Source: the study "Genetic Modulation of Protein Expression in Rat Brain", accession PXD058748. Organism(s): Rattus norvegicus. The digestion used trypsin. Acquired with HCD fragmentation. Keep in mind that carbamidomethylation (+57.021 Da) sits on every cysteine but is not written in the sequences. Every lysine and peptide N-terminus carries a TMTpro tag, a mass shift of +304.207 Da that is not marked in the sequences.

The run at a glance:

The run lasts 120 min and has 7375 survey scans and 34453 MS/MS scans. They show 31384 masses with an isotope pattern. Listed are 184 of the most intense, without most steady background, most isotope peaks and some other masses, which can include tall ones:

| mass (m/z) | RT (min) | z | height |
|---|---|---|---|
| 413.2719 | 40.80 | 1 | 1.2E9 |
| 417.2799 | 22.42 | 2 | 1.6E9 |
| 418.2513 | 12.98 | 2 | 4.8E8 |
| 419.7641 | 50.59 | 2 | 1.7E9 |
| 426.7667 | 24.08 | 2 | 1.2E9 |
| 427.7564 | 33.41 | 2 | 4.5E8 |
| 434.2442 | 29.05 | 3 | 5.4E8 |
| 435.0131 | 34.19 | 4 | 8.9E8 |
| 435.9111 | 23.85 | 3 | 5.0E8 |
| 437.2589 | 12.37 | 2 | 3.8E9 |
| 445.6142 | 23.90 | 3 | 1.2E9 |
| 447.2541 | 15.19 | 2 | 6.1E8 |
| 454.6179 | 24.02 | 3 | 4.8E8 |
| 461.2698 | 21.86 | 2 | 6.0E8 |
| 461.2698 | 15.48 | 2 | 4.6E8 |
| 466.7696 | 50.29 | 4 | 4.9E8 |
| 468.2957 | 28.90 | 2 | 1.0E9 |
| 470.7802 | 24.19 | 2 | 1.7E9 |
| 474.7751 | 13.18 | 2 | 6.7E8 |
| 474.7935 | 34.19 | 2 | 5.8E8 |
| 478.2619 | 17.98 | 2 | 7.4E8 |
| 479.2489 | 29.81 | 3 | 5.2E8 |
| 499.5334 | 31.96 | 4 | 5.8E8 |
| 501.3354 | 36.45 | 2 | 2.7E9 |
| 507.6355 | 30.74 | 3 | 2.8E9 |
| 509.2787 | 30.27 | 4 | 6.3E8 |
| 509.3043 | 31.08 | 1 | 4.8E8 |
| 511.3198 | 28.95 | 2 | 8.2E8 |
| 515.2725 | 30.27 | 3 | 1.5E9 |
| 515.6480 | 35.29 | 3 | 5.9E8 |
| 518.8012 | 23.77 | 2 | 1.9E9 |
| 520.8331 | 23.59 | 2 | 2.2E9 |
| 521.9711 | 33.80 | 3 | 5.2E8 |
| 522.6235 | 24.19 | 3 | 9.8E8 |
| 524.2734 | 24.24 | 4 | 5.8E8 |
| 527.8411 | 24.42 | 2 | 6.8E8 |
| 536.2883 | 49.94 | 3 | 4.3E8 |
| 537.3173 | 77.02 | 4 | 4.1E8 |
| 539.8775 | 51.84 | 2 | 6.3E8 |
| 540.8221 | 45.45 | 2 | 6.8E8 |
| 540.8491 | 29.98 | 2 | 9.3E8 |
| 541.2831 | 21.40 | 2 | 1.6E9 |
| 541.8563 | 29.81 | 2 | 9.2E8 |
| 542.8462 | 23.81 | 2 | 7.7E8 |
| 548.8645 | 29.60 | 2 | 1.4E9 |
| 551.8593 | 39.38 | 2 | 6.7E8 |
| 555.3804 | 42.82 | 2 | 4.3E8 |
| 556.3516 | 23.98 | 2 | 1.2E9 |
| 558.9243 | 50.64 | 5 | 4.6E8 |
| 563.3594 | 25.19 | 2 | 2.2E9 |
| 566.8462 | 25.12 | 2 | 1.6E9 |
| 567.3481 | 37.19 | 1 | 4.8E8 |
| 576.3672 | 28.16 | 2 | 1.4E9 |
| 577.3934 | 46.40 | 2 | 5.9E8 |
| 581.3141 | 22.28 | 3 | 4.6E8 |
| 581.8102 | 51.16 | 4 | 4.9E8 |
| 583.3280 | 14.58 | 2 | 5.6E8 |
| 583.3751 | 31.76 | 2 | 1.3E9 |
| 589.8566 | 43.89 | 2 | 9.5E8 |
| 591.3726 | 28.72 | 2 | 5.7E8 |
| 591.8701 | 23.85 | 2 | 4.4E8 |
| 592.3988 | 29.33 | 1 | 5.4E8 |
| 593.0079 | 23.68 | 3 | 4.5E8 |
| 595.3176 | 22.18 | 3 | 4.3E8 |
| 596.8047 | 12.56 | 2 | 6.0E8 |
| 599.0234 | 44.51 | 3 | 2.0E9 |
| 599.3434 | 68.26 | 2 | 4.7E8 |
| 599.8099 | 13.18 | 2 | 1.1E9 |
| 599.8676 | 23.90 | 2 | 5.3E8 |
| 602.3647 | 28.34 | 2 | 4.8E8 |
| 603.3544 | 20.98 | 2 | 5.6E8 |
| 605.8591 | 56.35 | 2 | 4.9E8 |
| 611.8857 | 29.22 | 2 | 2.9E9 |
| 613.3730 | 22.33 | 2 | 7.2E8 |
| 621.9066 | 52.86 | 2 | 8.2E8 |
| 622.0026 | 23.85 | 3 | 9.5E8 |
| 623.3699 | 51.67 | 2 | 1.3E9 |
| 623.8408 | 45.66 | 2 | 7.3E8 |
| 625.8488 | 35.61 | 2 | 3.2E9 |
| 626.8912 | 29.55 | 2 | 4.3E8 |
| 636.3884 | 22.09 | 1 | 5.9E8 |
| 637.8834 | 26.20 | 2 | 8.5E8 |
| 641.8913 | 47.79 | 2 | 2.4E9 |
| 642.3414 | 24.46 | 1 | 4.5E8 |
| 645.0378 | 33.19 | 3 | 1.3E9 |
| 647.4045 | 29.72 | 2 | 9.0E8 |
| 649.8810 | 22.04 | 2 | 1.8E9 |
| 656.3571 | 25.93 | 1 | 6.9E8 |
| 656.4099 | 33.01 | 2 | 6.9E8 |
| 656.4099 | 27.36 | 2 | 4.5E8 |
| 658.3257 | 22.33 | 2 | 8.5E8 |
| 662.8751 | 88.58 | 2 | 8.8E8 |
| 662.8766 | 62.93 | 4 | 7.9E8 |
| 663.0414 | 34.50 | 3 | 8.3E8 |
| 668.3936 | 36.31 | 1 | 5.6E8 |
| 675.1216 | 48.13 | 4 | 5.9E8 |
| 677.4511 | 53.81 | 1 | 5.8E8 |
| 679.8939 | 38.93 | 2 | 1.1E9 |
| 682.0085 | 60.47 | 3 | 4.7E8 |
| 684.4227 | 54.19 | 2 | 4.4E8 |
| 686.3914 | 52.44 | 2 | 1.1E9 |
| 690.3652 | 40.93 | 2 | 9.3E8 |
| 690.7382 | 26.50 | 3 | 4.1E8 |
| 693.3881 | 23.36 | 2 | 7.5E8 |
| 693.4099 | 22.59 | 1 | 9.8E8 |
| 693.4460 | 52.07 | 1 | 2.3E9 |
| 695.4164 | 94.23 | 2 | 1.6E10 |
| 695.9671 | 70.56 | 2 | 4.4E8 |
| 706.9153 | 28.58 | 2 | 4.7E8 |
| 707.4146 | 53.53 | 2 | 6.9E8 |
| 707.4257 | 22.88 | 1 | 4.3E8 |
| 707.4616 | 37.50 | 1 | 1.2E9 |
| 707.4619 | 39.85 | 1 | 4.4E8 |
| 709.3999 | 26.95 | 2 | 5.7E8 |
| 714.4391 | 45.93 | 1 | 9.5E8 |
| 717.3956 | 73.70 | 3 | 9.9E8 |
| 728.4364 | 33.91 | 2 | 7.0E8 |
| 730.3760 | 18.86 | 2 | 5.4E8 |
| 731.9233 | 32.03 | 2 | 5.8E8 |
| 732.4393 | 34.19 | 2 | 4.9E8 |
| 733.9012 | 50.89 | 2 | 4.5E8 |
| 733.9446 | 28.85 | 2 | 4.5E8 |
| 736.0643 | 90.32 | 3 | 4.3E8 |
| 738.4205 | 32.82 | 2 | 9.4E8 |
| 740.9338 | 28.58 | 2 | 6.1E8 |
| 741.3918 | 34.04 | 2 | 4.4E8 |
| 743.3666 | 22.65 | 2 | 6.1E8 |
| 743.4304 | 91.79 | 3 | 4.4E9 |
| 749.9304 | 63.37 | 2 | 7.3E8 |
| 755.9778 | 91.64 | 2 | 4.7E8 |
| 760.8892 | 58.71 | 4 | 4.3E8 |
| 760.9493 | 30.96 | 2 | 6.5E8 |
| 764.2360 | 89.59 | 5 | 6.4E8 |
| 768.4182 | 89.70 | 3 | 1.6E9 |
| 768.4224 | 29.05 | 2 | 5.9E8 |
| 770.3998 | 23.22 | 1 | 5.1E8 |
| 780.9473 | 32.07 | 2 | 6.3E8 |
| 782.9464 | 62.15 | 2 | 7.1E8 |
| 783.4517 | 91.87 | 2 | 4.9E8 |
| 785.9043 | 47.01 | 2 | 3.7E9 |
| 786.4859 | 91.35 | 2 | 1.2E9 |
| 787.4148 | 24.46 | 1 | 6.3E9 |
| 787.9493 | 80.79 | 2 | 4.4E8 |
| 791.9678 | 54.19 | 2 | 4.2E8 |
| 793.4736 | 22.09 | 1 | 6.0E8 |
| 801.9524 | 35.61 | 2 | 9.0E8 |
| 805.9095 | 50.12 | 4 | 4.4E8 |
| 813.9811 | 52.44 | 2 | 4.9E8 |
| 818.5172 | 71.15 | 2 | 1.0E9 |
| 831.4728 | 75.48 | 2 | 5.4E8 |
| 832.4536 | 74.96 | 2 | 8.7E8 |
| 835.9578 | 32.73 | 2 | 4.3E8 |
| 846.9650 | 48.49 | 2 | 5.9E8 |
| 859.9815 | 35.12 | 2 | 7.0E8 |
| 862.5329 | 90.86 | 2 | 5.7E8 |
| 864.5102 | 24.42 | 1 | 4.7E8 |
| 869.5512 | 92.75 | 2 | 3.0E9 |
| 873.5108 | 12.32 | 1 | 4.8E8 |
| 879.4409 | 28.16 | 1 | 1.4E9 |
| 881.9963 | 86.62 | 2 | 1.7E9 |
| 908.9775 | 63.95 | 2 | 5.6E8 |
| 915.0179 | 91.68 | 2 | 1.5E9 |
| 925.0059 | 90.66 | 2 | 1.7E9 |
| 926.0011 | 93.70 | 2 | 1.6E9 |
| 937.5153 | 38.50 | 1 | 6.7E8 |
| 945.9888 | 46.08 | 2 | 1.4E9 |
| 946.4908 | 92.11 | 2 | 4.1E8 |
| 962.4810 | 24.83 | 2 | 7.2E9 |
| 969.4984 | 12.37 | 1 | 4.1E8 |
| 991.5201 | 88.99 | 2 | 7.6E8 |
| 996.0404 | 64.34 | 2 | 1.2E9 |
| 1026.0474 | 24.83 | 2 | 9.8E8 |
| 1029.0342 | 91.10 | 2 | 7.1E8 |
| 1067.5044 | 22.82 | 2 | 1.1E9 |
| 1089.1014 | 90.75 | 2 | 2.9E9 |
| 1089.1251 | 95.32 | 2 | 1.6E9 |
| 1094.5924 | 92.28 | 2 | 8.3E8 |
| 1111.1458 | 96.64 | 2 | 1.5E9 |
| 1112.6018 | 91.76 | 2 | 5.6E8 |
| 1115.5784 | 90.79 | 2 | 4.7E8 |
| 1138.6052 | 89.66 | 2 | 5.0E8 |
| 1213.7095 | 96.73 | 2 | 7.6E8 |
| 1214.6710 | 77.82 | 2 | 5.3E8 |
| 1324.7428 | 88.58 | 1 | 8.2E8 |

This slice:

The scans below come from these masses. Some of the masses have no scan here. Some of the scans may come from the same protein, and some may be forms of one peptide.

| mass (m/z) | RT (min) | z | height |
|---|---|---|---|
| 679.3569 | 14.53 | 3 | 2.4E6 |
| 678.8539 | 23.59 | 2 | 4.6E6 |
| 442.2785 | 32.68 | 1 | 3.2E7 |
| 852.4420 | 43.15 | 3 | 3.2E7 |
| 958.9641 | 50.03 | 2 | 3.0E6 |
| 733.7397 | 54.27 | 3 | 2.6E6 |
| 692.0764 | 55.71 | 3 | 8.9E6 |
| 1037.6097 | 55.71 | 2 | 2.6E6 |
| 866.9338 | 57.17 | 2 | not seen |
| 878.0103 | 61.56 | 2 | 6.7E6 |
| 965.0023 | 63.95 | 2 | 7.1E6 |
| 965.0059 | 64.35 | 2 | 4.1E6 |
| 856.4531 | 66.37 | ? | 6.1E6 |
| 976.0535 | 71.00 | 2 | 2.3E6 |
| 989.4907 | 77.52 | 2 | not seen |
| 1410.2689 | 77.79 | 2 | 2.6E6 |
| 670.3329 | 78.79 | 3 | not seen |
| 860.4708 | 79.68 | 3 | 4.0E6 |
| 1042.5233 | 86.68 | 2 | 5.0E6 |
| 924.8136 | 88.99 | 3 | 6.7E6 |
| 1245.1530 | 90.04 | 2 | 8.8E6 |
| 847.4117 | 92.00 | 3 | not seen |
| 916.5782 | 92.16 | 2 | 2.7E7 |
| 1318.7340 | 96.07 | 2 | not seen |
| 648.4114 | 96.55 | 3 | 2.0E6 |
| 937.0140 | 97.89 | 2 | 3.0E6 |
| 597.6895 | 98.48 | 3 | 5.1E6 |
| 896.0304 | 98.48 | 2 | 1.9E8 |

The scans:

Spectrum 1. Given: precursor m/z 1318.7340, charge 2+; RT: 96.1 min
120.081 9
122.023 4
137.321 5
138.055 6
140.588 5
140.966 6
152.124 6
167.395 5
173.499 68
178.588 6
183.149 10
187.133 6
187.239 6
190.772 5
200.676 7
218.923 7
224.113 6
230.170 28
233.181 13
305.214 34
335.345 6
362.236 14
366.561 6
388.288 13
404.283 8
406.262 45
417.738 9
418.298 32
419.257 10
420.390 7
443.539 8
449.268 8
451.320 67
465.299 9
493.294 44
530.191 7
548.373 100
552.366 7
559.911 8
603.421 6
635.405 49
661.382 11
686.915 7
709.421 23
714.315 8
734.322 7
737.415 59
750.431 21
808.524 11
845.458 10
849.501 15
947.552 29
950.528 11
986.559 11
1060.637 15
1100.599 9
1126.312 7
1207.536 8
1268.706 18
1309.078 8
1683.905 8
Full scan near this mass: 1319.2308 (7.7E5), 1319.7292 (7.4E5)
Fragment assignments:
120.08	immonium F
305.21	whole tag
406.26	b1
451.32	y1
465.30	a2
493.29	b2
548.37	y2
635.41	y3
709.42	a4
737.42	b4
750.43	y4
845.46	y12++
849.50	y5
947.55	b6
950.53	y14++
986.56	y6
1060.64	b7
1100.60	y7
ID: TSPFPILLSFENHVDSPK
Probability: 0.99

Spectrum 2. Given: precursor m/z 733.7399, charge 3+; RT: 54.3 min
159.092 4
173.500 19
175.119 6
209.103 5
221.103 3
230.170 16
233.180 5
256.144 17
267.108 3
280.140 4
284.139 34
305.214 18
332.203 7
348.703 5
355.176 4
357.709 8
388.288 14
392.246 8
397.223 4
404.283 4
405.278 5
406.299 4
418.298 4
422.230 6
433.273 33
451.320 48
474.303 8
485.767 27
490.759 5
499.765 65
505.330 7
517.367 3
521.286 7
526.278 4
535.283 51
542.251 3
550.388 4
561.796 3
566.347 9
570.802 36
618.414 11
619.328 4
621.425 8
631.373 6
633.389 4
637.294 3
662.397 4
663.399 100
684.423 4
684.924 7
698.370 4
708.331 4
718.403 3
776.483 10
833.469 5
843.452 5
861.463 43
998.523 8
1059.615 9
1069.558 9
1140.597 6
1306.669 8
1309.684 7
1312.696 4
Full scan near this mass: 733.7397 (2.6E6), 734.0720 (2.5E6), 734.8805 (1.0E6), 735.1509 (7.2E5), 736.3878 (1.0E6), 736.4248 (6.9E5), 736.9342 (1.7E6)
Fragment assignments:
159.09	immonium W
209.10	int. HA
256.14	int. PW-CO
267.11	int. EH
280.14	int. HAA
284.14	int. PW
305.21	whole tag
332.20	y3++
355.18	int. APW
397.22	int. PWI
405.28	a1
433.27	b1
451.32	y1
490.76	b6-H2O++
499.77	b6++
526.28	b7-H2O++
535.28	b7++
561.80	b8-H2O++
566.35	y2
570.80	b8++
619.33	b9++
631.37	b3
637.29	int. PTTEHA
663.40	y3
776.48	y4
833.47	a5
843.45	b5-H2O
861.46	b5
998.52	b6
1059.62	y6
1069.56	b7
1140.60	b8
ID: QPTTEHAAPWIPDK
Probability: 0.99

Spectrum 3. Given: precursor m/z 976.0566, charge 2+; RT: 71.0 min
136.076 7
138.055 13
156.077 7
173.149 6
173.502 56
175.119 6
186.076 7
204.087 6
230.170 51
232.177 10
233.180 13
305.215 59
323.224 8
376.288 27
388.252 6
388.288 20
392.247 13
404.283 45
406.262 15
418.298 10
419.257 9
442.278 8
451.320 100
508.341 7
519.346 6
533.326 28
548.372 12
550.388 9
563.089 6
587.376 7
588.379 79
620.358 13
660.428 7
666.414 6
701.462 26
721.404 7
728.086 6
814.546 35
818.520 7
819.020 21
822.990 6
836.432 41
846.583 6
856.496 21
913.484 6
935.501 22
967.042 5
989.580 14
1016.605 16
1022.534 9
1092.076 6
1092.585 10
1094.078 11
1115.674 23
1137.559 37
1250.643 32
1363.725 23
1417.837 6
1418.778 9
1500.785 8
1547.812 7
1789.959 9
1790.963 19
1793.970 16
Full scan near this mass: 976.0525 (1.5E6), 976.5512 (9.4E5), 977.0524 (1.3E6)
Fragment assignments:
305.22	whole tag
376.29	a1
404.28	b1
451.32	y1
533.33	b2
588.38	y2
620.36	b3
701.46	y3
721.40	b4
814.55	y4
836.43	b5
935.50	b6
967.04	prec-H2O++
1016.61	y6
1022.53	b7
1115.67	y7
1137.56	b8
1250.64	b9
1363.73	b10
1418.78	y10
1500.79	b11
1547.81	y11
ID: VESTDVSDLLHK
Probability: 0.99

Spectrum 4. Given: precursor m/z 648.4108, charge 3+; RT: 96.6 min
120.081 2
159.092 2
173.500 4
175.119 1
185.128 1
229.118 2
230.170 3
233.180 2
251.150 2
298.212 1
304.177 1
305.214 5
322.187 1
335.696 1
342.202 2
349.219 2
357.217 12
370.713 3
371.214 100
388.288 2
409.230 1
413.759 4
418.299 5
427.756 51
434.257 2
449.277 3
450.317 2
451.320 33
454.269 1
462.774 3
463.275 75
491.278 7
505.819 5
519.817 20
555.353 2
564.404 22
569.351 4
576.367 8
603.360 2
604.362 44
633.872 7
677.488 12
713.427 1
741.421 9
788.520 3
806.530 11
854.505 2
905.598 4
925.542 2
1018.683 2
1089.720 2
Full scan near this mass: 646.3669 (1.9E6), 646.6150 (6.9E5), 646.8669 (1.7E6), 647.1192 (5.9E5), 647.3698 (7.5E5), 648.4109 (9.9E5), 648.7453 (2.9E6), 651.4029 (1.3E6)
Fragment assignments:
185.13	int. LA
229.12	int. VE
251.15	int. IH
298.21	int. LAL
305.21	whole tag
322.19	int. HLA
342.20	int. LVE
371.21	b4++
427.76	b5++
434.26	b1
451.32	y1
454.27	b6-H2O++
463.28	b6++
491.28	b2
519.82	b7++
564.40	y2
569.35	b8++
576.37	a3
604.36	b3
633.87	b9++
677.49	y3
713.43	a4
741.42	b4
788.52	y4-H2O
806.53	y4
854.51	b5
905.60	y5
925.54	b6
1018.68	y6
1089.72	y7
ID: EGIHLALVELLK
Probability: 0.99

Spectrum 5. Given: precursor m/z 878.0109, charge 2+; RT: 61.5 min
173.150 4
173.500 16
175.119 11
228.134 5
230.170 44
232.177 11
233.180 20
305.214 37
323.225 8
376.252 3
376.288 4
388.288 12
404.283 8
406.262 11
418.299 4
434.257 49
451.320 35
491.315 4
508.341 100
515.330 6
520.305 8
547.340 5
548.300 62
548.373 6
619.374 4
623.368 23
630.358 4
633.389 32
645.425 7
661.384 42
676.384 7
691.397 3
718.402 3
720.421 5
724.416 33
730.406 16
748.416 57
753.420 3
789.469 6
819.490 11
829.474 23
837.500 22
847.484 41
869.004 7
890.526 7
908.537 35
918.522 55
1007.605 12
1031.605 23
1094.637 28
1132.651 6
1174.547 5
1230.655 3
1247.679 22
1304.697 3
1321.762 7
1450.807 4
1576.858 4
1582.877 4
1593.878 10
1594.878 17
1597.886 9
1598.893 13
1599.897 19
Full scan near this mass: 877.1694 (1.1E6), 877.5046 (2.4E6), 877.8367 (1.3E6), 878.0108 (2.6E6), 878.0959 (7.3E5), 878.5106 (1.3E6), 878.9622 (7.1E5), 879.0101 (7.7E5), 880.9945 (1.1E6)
Fragment assignments:
228.13	int. NI
305.21	whole tag
406.26	a1
434.26	b1
451.32	y1
491.32	y2-NH3
508.34	y2
520.31	a2
548.30	b2
623.37	y3
633.39	a3
661.38	b3
720.42	a4
724.42	y4
730.41	b4-H2O
748.42	b4
819.49	y5-H2O
829.47	b5-H2O
837.50	y5
847.48	b5
869.00	prec-H2O++
890.53	y6-H2O
908.54	y6
918.52	b6
1007.61	y7
1031.61	b7
1094.64	y8
1132.65	b8
1230.66	b9-NH3
1247.68	b9
1304.70	b10
1321.76	y10
ID: ENISVALTDGK
Probability: 0.99

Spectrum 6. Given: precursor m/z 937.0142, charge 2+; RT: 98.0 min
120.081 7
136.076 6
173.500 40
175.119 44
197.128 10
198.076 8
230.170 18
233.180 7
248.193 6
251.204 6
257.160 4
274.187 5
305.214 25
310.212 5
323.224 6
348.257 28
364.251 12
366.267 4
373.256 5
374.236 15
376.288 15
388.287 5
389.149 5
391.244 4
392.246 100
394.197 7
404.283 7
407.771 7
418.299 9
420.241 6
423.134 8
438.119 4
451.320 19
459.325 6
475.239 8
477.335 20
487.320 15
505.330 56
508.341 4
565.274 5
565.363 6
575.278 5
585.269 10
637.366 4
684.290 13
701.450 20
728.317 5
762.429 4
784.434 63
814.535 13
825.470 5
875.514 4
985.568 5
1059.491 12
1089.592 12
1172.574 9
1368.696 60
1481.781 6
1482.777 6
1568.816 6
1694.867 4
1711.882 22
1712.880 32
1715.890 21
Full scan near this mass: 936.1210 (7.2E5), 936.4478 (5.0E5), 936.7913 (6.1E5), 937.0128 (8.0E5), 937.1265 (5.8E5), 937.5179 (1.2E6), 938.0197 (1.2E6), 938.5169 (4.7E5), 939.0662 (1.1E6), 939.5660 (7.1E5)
Fragment assignments:
120.08	immonium F
136.08	immonium Y
175.12	y1
197.13	int. PV
257.16	y2-NH3
274.19	y2
305.21	whole tag
310.21	int. IPV
364.25	a1
389.15	int. ICD
392.25	b1
423.13	int. CDF
477.34	a2
487.32	b2-H2O
505.33	b2
585.27	int. PVICD
637.37	y5
701.45	b4
784.43	y6
814.54	b5
1059.49	y8
1089.59	b7
1172.57	y9
1368.70	y11
1481.78	y12
1482.78	y12 13C
ID: SIPVICDFYSLVR
Probability: 0.99

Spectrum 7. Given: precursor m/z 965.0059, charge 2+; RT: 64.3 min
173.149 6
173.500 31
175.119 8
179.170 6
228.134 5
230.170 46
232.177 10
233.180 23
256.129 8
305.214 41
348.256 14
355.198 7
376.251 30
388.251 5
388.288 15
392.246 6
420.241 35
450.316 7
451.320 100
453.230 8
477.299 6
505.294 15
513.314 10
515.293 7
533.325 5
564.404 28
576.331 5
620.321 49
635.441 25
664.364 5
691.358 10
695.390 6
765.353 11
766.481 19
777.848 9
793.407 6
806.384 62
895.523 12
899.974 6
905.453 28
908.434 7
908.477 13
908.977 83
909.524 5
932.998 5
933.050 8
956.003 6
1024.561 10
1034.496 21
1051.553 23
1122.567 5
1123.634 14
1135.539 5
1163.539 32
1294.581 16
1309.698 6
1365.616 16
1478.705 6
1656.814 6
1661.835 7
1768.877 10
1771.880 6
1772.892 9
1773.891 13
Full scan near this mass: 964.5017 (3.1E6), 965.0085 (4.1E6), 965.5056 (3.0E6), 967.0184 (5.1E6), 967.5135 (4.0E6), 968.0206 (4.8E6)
Fragment assignments:
305.21	whole tag
348.26	a1
376.25	b1
451.32	y1
477.30	a2
505.29	b2
564.40	y2
620.32	b3
635.44	y3
691.36	b4
766.48	y4
806.38	b5
895.52	y5
905.45	b6
956.00	prec-H2O++
1024.56	y6
1034.50	b7
1123.63	y7
1135.54	a8
1163.54	b8
1294.58	b9
1309.70	y9
1365.62	b10
1478.71	b11
ID: AEDADVEEMALK
Probability: 0.99

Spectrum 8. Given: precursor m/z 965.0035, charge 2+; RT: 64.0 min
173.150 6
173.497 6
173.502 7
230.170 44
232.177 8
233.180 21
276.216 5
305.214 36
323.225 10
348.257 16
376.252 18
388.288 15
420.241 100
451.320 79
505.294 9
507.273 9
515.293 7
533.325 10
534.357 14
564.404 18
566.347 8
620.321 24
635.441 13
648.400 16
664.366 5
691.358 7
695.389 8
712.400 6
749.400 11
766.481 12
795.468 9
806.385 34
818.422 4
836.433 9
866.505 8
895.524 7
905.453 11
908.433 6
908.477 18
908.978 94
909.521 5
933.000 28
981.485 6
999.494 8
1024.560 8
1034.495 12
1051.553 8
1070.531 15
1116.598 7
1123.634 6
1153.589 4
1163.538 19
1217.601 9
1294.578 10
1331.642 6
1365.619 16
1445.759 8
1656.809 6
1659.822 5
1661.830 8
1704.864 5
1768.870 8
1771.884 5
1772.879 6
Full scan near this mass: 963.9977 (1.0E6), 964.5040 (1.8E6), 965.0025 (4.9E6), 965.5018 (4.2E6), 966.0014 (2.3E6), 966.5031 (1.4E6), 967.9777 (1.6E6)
The same precursor as scan 7 and at about the same time. Recurring here: scan 7's b10, y1, y2, y3, y4, y5, y6 and y7.
Fragment assignments:
305.21	whole tag
348.26	a1
376.25	b1
451.32	y1
505.29	b2
564.40	y2
620.32	b3
635.44	y3
691.36	b4
766.48	y4
806.39	b5
895.52	y5
905.45	b6
1024.56	y6
1034.50	b7
1123.63	y7
1163.54	b8
1294.58	b9
1365.62	b10
ID: AEDADVEEMALK
Probability: 0.90

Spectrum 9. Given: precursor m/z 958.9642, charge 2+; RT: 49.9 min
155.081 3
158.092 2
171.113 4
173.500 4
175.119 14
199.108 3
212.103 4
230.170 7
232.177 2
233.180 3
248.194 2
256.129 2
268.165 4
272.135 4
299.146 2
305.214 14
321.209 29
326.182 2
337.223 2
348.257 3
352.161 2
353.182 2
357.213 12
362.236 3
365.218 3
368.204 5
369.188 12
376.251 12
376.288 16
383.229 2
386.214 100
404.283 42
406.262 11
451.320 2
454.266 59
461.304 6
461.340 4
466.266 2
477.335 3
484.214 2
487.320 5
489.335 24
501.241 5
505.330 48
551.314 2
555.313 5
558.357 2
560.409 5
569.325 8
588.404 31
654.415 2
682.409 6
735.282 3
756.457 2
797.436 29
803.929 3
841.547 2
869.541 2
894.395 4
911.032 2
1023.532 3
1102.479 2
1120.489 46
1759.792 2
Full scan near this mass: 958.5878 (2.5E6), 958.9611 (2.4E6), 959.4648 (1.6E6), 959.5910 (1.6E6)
Fragment assignments:
158.09	y1-NH3
175.12	y1
272.14	y2-NH3
305.21	whole tag
368.20	y3-H2O
369.19	y3-NH3
386.21	y3
406.26	b1
484.21	y4-NH3
501.24	y4
551.31	b2-H2O
569.33	b2
654.42	a3
682.41	b3
735.28	int. PETYED
797.44	b4
894.40	y7
1023.53	b6
1102.48	y9-H2O
1120.49	y9
ID: TYIDPETYEDPNR
Probability: 0.99

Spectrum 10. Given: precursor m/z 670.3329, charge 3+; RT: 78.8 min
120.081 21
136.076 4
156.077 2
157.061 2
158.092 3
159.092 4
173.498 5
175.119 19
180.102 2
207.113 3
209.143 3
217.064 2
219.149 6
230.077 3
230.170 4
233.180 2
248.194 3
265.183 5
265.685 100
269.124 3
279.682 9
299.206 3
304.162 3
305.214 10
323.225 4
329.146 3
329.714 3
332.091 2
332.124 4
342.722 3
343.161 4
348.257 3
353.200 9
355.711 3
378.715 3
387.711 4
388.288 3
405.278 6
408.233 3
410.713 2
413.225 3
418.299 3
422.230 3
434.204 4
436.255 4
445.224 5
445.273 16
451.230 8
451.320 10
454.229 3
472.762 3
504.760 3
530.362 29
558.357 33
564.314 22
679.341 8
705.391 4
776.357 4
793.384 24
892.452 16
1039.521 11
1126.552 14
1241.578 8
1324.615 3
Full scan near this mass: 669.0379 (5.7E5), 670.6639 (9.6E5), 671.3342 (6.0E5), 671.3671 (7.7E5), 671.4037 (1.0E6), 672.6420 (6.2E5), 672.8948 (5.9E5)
Fragment assignments:
120.08	immonium F
158.09	y1-NH3
175.12	y1
304.16	y2
305.21	whole tag
329.15	int. VND
343.16	int. NDI
434.20	y3-NH3
445.27	b2-CH4SO
451.23	y3
558.36	b3-CH4SO
564.31	y4
679.34	y5
705.39	b4-CH4SO
776.36	y6-NH3
793.38	y6
892.45	y7
1039.52	y8
1126.55	y9
ID: M(ox)GIM(ox)NSFVNDIFER
Probability: 0.99

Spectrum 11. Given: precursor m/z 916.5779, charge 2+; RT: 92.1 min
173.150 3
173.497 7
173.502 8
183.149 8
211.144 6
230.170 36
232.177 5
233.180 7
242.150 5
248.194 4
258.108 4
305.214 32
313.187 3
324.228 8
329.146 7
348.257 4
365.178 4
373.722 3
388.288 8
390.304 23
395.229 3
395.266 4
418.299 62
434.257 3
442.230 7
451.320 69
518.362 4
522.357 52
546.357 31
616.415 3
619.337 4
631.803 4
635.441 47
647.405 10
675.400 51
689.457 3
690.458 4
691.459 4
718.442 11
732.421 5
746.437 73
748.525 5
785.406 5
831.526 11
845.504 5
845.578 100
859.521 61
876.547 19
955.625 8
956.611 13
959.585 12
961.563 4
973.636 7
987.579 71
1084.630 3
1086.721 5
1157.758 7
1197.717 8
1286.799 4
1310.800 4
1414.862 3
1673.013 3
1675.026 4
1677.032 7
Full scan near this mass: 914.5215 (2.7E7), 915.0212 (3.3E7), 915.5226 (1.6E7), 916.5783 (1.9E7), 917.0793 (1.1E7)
Fragment assignments:
183.15	int. PI-CO
211.14	int. PI
242.15	int. LQ
258.11	int. QE
305.21	whole tag
313.19	int. ALQ
324.23	int. PIL
329.15	int. QEA
390.30	a1
395.27	int. PILA
418.30	b1
442.23	int. QEAL
451.32	y1
518.36	a2
522.36	y2
546.36	b2
635.44	y3
647.41	a3
675.40	b3
718.44	a4
746.44	b4
748.53	y4
831.53	a5
845.58	y5
859.52	b5
956.61	y6-NH3
959.59	a6
973.64	y6
987.58	b6
1084.63	b7
1086.72	y7
1157.76	y8
1197.72	b8
1286.80	y9
1310.80	b9
1414.86	y10
ID: LQEALQPILAK
Probability: 0.99

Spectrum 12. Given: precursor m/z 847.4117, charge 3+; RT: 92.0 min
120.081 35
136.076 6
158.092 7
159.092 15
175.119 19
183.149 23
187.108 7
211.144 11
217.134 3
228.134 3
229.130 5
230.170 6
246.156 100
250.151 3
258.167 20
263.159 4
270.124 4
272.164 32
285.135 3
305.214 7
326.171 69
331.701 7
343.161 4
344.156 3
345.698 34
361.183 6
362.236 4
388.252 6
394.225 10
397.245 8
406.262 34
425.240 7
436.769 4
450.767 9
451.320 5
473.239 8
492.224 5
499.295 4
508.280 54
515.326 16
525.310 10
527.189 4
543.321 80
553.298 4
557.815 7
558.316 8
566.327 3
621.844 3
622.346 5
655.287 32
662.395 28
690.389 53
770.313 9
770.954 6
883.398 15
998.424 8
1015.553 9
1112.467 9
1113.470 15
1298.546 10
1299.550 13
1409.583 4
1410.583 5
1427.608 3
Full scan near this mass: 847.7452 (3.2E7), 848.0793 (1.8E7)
Fragment assignments:
120.08	immonium F
136.08	immonium Y
158.09	y1-NH3
159.09	immonium W
175.12	y1
183.15	int. PL-CO
211.14	int. PL
228.13	int. VQ
229.13	y2-NH3
246.16	y2
263.16	b2-H2O++
272.16	b2++
285.14	int. HF
305.21	whole tag
326.17	int. PLD
343.16	int. DVQ
344.16	y3-NH3
345.70	b3++
361.18	y3
394.23	b4++
406.26	b1
425.24	int. PLDV
450.77	b5++
473.24	int. FPLD
492.22	y4
508.28	b6++
515.33	a2
525.31	b2-H2O
543.32	b2
553.30	int. PLDVQ
557.82	b7++
558.32	b7++ 13C
621.84	b8++
655.29	y5
662.40	a3
690.39	b3
770.31	y6
883.40	y7
998.42	y8
1015.55	b6
1112.47	y9
1298.55	y10
1299.55	y10 13C
1409.58	y11-NH3
1410.58	y11-NH3 13C
ID: THFPLDVQWNDLDYMDAR
Probability: 0.99

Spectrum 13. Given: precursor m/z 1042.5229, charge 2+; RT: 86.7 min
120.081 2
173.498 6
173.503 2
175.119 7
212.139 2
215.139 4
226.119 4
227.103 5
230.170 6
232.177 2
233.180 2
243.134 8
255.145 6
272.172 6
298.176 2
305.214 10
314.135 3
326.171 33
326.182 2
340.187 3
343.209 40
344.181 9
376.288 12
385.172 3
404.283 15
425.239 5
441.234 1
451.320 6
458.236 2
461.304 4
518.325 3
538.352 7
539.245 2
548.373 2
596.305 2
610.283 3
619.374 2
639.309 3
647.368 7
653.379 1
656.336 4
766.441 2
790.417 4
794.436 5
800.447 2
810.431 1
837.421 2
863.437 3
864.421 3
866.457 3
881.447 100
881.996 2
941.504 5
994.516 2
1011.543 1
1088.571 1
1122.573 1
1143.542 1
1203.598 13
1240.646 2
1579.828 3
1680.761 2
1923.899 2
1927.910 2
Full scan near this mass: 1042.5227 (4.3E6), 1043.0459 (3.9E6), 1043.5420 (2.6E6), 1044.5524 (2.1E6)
Fragment assignments:
120.08	immonium F
175.12	y1
226.12	int. PQ
255.15	y2-NH3
272.17	y2
305.21	whole tag
314.14	int. PTD
326.18	y3-NH3
343.21	y3
376.29	a1
385.17	int. PTDA
404.28	b1
458.24	y4
461.30	b2
518.33	b3
539.25	int. PQPTD
610.28	int. PQPTDA
619.37	a4
639.31	y6-NH3
647.37	b4
656.34	y6
766.44	a5
794.44	b5
863.44	y8-H2O
864.42	y8-NH3
881.45	y8
941.50	b6
1088.57	b7
1143.54	y10
1203.60	b8
1680.76	y15
ID: VGGEFFFDPQPTDAPR
Probability: 0.99

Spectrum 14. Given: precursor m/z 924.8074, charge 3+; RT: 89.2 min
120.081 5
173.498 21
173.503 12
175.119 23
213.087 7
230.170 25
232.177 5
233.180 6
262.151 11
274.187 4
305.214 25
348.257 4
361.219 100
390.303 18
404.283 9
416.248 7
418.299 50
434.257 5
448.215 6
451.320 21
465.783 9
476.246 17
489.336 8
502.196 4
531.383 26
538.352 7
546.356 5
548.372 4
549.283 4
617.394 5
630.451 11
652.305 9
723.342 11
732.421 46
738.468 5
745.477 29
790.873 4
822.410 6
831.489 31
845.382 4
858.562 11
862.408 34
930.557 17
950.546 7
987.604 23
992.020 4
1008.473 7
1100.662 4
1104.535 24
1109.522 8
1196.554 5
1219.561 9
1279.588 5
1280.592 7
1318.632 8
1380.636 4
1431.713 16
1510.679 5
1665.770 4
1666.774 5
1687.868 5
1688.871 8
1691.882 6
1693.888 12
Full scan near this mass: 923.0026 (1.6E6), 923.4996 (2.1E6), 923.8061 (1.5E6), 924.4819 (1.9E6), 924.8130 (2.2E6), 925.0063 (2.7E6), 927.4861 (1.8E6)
Fragment assignments:
120.08	immonium F
175.12	y1
262.15	y2
305.21	whole tag
390.30	a1
418.30	b1
448.22	y4
489.34	b2
546.36	b3
617.39	b4
652.31	y6
723.34	y7
732.42	b5
822.41	y8
831.49	b6
930.56	b7
1008.47	y10
1100.66	b9
1109.52	y11
1196.55	y12
1279.59	y13-H2O
1280.59	y13-H2O 13C
1380.64	y14-CH4SO
1665.77	y17-CH4SO
1666.77	y17-CH4SO 13C
ID: LAGADVVLGVEM(ox)TSTGEVAGFGESR
Probability: 0.99

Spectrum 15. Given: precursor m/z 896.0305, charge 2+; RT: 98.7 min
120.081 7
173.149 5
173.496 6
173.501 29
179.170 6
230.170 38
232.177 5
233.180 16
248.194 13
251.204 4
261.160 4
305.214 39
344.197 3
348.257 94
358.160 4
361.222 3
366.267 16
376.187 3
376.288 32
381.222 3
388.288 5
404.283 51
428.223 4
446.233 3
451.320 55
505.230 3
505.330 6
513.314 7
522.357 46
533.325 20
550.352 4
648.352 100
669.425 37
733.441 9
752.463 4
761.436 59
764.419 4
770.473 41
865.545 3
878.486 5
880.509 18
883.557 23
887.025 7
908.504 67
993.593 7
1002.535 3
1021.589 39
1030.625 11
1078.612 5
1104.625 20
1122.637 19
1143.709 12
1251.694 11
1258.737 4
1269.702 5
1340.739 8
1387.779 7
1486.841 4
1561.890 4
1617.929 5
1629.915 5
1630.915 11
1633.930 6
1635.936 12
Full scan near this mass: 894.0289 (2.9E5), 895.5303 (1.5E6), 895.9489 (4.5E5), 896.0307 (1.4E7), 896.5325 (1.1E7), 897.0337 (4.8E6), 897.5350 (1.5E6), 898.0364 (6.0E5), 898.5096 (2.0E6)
Fragment assignments:
120.08	immonium F
261.16	int. LF
305.21	whole tag
358.16	int. EDL
376.19	int. DLF
376.29	a1
404.28	b1
451.32	y1
505.23	int. EDLF
505.33	a2
522.36	y2
533.33	b2
648.35	b3
669.43	y3
733.44	a4
752.46	y4-H2O
761.44	b4
770.47	y4
865.55	y5-H2O
880.51	a5
883.56	y5
887.03	prec-H2O++
908.50	b5
993.59	a6
1021.59	b6
1030.63	y6
1104.63	b7-H2O
1122.64	b7
1143.71	y7
1251.69	b8-H2O
1258.74	y8
1269.70	b8
1340.74	b9
1387.78	y9
ID: VEDLFLTFAK
Probability: 0.99

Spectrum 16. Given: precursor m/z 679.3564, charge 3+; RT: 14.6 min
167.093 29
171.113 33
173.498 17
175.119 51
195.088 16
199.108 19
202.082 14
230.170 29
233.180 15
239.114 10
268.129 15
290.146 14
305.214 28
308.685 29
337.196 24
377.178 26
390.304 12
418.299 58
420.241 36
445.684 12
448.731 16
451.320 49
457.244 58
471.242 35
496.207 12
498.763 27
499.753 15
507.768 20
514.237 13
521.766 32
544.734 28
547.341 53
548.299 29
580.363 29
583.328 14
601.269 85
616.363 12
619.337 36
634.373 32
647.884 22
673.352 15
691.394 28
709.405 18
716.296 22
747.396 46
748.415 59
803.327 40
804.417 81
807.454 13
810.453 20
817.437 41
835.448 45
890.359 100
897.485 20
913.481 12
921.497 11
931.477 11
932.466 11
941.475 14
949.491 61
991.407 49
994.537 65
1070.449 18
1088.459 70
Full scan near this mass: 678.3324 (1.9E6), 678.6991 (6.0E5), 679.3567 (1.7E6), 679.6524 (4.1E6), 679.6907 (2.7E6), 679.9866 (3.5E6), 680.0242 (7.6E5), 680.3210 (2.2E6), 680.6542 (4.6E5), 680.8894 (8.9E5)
Fragment assignments:
305.21	whole tag
420.24	b1
451.32	y1
471.24	b6++
521.77	b7++
548.30	b2
580.36	y2
619.34	b3
673.35	prec-H2O+++
691.39	y3-H2O
709.41	y3
747.40	b4
804.42	b5
810.45	y4
897.49	y5
913.48	a6
941.48	b6
994.54	y6
ID: DQAQGHTPSTEEK
Probability: 0.99
Likely also present: LESGGSNPTSSDSHSDR [z=3] - y1 175.12, y2 290.15, y3 377.18, y4 514.24, b2 547.34, y5 601.27, b3 634.37, y6 716.30, b5 748.42, y7 803.33, b6 835.45, y8 890.36, b7 949.49, y9 991.41, y10 1088.46

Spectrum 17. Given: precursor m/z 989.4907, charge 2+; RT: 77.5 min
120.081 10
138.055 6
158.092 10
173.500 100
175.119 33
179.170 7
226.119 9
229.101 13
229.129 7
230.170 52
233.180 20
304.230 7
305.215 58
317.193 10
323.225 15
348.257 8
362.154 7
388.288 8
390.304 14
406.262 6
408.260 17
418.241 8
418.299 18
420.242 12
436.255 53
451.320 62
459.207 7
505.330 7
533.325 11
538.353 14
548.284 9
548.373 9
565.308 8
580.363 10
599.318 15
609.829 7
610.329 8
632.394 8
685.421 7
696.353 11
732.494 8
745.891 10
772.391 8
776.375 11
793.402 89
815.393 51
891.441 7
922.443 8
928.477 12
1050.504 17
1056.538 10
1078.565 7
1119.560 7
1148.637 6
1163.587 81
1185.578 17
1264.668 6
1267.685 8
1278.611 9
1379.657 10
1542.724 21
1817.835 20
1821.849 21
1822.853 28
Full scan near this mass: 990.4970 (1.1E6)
Fragment assignments:
120.08	immonium F
158.09	y1-NH3
175.12	y1
229.10	int. PM
229.13	y2-NH3
305.22	whole tag
317.19	y3
408.26	a1
418.24	y4
436.26	b1
548.28	y5-NH3
565.31	y5
599.32	b2
696.35	y6
776.38	y7-NH3
793.40	y7
815.39	b4
922.44	y8
928.48	b5
1050.50	y9
1056.54	b6
1163.59	y10
1185.58	b7
1278.61	y11
1379.66	y12
1542.72	y13
ID: MYTDIQEPMFTAAR
Probability: 0.99

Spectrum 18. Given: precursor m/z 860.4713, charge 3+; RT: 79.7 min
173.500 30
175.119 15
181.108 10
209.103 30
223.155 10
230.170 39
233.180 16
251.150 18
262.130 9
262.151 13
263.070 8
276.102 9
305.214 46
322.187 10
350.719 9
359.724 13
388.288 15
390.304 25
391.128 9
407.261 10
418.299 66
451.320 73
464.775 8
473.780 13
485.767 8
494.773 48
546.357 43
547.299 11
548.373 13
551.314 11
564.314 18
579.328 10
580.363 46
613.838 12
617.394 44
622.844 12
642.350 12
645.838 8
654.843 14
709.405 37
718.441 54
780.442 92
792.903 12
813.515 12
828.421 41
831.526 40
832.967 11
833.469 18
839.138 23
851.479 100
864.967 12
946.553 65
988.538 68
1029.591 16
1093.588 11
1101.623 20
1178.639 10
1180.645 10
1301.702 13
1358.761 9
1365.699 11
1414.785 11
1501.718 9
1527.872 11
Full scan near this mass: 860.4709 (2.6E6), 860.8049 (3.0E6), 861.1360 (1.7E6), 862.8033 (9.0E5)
Fragment assignments:
181.11	int. HA-CO
209.10	int. HA
223.16	int. IH-CO
251.15	int. IH
263.07	int. DM(ox)
276.10	int. M(ox)Q
305.21	whole tag
322.19	int. IHA
390.30	a1
391.13	int. DM(ox)Q
418.30	b1
451.32	y1
485.77	y6-H2O++
494.77	y6++
546.36	b2
551.31	y7++
580.36	y2
617.39	b3
709.41	y3
718.44	b4
780.44	y4
813.52	b5-H2O
831.53	b5
833.47	y5-H2O
839.14	prec-CH4SO+++
851.48	y5
864.97	b13++
946.55	b6
988.54	y6
1029.59	b7-CH4SO
1093.59	b7
1101.62	y7
1301.70	b10-CH4SO
1358.76	y10
1365.70	b10
1414.79	b11-CH4SO
1527.87	b12-CH4SO
ID: LQATLDM(ox)QSGIIHAAEEK
Probability: 0.99

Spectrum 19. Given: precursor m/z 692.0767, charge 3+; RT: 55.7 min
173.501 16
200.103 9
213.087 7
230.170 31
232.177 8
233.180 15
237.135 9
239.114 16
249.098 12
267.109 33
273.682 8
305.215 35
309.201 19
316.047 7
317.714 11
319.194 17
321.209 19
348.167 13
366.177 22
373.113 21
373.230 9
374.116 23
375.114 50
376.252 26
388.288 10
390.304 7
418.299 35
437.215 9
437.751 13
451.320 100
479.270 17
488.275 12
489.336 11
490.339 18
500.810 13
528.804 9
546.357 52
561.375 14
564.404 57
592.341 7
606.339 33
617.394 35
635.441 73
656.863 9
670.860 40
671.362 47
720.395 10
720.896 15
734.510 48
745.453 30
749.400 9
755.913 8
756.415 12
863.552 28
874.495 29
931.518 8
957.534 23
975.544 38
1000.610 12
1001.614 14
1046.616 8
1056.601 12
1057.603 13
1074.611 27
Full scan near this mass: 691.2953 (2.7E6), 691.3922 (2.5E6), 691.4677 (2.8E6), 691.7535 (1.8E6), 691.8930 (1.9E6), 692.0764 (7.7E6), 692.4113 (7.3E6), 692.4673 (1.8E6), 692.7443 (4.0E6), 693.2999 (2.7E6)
Fragment assignments:
200.10	int. QA
237.14	int. VH
239.11	int. HE-CO
249.10	int. HE-H2O
267.11	int. HE
305.22	whole tag
348.17	int. VHE-H2O
366.18	int. VHE
390.30	a1
418.30	b1
437.22	int. HEVA
451.32	y1
500.81	y6++
546.36	b2
564.40	y2
606.34	b8++
617.39	b3
635.44	y3
670.86	b9++
671.36	b9++ 13C
720.40	b10++
720.90	b10++ 13C
734.51	y4
745.45	b4
755.91	b11++
756.42	b11++ 13C
863.55	y5
874.50	b5
957.53	b6-H2O
975.54	b6
1000.61	y6
1001.61	y6 13C
1046.62	a7
1056.60	b7-H2O
1057.60	b7-H2O 13C
1074.61	b7
ID: LQAQETVHEVALK
Probability: 0.99

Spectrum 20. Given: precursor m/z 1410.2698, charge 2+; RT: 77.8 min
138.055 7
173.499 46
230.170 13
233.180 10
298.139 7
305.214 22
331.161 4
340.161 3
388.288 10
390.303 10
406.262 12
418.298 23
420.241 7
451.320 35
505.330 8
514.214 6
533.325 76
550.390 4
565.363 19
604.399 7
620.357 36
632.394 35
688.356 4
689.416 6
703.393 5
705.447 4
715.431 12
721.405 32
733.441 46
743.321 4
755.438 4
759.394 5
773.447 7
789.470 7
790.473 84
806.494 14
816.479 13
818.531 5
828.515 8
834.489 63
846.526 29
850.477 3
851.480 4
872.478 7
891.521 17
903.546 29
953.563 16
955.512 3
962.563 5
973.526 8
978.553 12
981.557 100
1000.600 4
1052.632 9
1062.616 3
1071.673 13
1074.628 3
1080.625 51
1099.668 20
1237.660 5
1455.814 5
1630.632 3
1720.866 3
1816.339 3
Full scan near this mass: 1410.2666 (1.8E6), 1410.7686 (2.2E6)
Fragment assignments:
298.14	int. PEA
305.21	whole tag
340.16	int. PQN
390.30	a1
418.30	b1
451.32	y1
505.33	a2
514.21	int. PEASE
533.33	b2
565.36	y2
604.40	a3
632.39	b3
705.45	a4
715.43	b4-H2O
733.44	b4
773.45	y4-NH3
790.47	y4
818.53	a5
828.52	b5-H2O
846.53	b5
891.52	y5
903.55	b6
978.55	y6
1000.60	b7
1071.67	a8
1099.67	b8
1720.87	y13
ID: LDVTLGPVPEASETQSTPQNK
Probability: 0.99

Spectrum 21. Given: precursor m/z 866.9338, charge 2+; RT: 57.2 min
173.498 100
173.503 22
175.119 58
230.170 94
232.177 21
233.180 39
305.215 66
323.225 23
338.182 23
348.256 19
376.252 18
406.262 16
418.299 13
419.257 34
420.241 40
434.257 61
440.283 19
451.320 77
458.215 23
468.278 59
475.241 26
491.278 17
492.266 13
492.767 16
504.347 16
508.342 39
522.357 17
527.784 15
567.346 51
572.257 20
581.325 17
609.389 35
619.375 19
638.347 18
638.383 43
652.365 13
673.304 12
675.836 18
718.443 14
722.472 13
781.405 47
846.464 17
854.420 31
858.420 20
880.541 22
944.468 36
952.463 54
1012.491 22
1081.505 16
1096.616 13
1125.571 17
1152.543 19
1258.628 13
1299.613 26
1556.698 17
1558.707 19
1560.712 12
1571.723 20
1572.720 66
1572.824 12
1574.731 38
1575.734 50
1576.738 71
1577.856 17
Fragment assignments:
175.12	y1
305.22	whole tag
338.18	y2
406.26	a1
434.26	b1
458.22	y3-NH3
475.24	y3
572.26	y4-NH3
581.33	b2
652.37	b3
673.30	y5-NH3
781.41	b4
858.42	prec-NH3++
944.47	b5
952.46	y7
1081.51	y8
1152.54	y9
1258.63	b8
1299.61	y10
ID: EFAEYVTNHYR
Probability: 0.99

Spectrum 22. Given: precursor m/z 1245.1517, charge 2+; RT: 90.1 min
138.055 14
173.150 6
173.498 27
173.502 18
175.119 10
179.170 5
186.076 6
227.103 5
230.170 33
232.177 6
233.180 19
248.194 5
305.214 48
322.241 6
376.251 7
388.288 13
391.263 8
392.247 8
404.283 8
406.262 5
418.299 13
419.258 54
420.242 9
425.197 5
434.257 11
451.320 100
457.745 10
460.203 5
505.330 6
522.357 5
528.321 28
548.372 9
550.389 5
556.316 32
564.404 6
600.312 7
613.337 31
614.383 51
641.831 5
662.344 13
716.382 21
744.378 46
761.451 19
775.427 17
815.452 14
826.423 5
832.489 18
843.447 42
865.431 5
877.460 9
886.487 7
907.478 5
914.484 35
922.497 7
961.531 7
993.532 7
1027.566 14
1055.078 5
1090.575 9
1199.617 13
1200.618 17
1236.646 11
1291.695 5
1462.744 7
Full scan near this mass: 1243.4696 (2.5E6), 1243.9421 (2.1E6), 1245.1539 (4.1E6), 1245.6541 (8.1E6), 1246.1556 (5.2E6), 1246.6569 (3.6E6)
Fragment assignments:
305.21	whole tag
391.26	a1
419.26	b1
425.20	int. HGMV
451.32	y1
528.32	a2
556.32	b2
600.31	b9++
613.34	b3
614.38	y2
641.83	b10-H2O++
716.38	a4
744.38	b4
761.45	y3
815.45	a5
826.42	b5-NH3
832.49	y4
843.45	b5
886.49	a6
914.48	b6
961.53	y5
1027.57	b7
1090.58	y6
1199.62	b9
1200.62	b9 13C
1236.65	prec-NH3++
1462.74	y10
ID: NHGMVALGDTVEEAFYK
Probability: 0.99

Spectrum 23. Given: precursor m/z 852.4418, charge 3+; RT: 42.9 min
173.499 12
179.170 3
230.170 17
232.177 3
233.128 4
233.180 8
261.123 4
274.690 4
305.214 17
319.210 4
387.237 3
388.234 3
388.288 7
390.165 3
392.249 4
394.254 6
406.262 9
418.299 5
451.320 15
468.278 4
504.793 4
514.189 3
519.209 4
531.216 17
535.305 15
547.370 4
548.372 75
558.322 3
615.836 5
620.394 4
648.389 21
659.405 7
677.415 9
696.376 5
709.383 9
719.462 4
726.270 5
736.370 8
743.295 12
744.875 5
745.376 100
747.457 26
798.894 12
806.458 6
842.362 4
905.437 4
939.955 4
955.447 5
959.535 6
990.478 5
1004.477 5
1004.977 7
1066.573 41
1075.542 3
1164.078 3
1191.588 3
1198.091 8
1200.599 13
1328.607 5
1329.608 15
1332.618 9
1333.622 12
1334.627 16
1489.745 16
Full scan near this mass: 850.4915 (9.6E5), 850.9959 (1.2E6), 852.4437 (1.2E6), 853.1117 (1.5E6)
Fragment assignments:
233.13	int. PY-CO
261.12	int. PY
274.69	y2++
305.21	whole tag
390.17	int. PYE
406.26	b1
451.32	y1
519.21	int. PYEE
535.31	b2
548.37	y2
558.32	b7++
615.84	b8++
620.39	a3
648.39	b3
659.41	y3-H2O
677.42	y3
719.46	a4
736.37	b11-H2O++
745.38	b11++
747.46	b4
798.89	y11++
806.46	y4
939.96	b14++
959.54	b6
1004.48	b15++
1004.98	b15++ 13C
1066.57	y6
1489.75	b11
ID: TEIVPDRDGSDPYEEPK
Probability: 0.99

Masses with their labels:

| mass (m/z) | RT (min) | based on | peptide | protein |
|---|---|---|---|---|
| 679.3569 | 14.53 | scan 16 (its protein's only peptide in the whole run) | DQAQGHTPSTEEK | Ap4e1 (rests on one peptide) |
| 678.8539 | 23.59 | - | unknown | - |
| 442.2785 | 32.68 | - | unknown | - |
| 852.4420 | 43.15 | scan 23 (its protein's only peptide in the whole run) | TEIVPDRDGSDPYEEPK | Pcyt2 (rests on one peptide) |
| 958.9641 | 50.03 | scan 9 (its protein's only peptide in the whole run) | TYIDPETYEDPNR | Epha7 (rests on one peptide) |
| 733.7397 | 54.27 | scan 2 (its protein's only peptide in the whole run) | QPTTEHAAPWIPDK | Plekhf1 (rests on one peptide) |
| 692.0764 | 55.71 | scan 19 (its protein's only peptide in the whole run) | LQAQETVHEVALK | Kif5a (rests on one peptide) |
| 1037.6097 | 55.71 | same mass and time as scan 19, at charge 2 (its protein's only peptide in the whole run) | LQAQETVHEVALK | Kif5a (rests on one peptide) |
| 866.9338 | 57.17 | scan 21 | EFAEYVTNHYR | Syngap1 (or a close relative) |
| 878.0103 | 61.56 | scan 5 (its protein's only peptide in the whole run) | ENISVALTDGK | Bmp2k (rests on one peptide) |
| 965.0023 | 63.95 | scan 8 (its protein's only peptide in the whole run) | AEDADVEEMALK | Sepsecs (rests on one peptide) |
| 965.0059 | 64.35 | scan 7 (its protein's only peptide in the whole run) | AEDADVEEMALK | Sepsecs (rests on one peptide) |
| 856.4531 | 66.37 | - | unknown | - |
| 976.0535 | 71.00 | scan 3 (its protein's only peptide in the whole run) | VESTDVSDLLHK | Psmb8 (rests on one peptide) |
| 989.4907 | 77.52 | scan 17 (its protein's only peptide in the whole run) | MYTDIQEPMFTAAR | a variant or close relative of Ubqln2 (rests on one peptide) |
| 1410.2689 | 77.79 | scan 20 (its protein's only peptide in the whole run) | LDVTLGPVPEASETQSTPQNK | Ebna1bp2 (rests on one peptide) |
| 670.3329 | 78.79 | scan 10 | M(ox)GIM(ox)NSFVNDIFER | Histone H2B type 1 (Q00715) |
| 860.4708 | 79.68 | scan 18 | LQATLDM(ox)QSGIIHAAEEK | Psmd11 |
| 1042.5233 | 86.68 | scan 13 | VGGEFFFDPQPTDAPR | Oxnad1 |
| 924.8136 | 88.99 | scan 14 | LAGADVVLGVEM(ox)TSTGEVAGFGESR | Cad |
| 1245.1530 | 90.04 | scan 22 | NHGMVALGDTVEEAFYK | Add2 |
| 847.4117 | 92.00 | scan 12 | THFPLDVQWNDLDYMDAR | Gaa |
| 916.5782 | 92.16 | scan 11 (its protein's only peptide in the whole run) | LQEALQPILAK | Rgs14 (rests on one peptide) |
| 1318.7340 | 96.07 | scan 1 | TSPFPILLSFENHVDSPK | Plcb1 |
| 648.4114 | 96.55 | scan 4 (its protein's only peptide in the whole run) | EGIHLALVELLK | Ints4 (rests on one peptide) |
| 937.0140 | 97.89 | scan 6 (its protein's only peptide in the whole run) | SIPVICDFYSLVR | Hsdl1 (rests on one peptide) |
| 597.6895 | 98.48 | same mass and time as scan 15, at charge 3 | VEDLFLTFAK | Sptan1 |
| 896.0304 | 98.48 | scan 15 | VEDLFLTFAK | Sptan1 |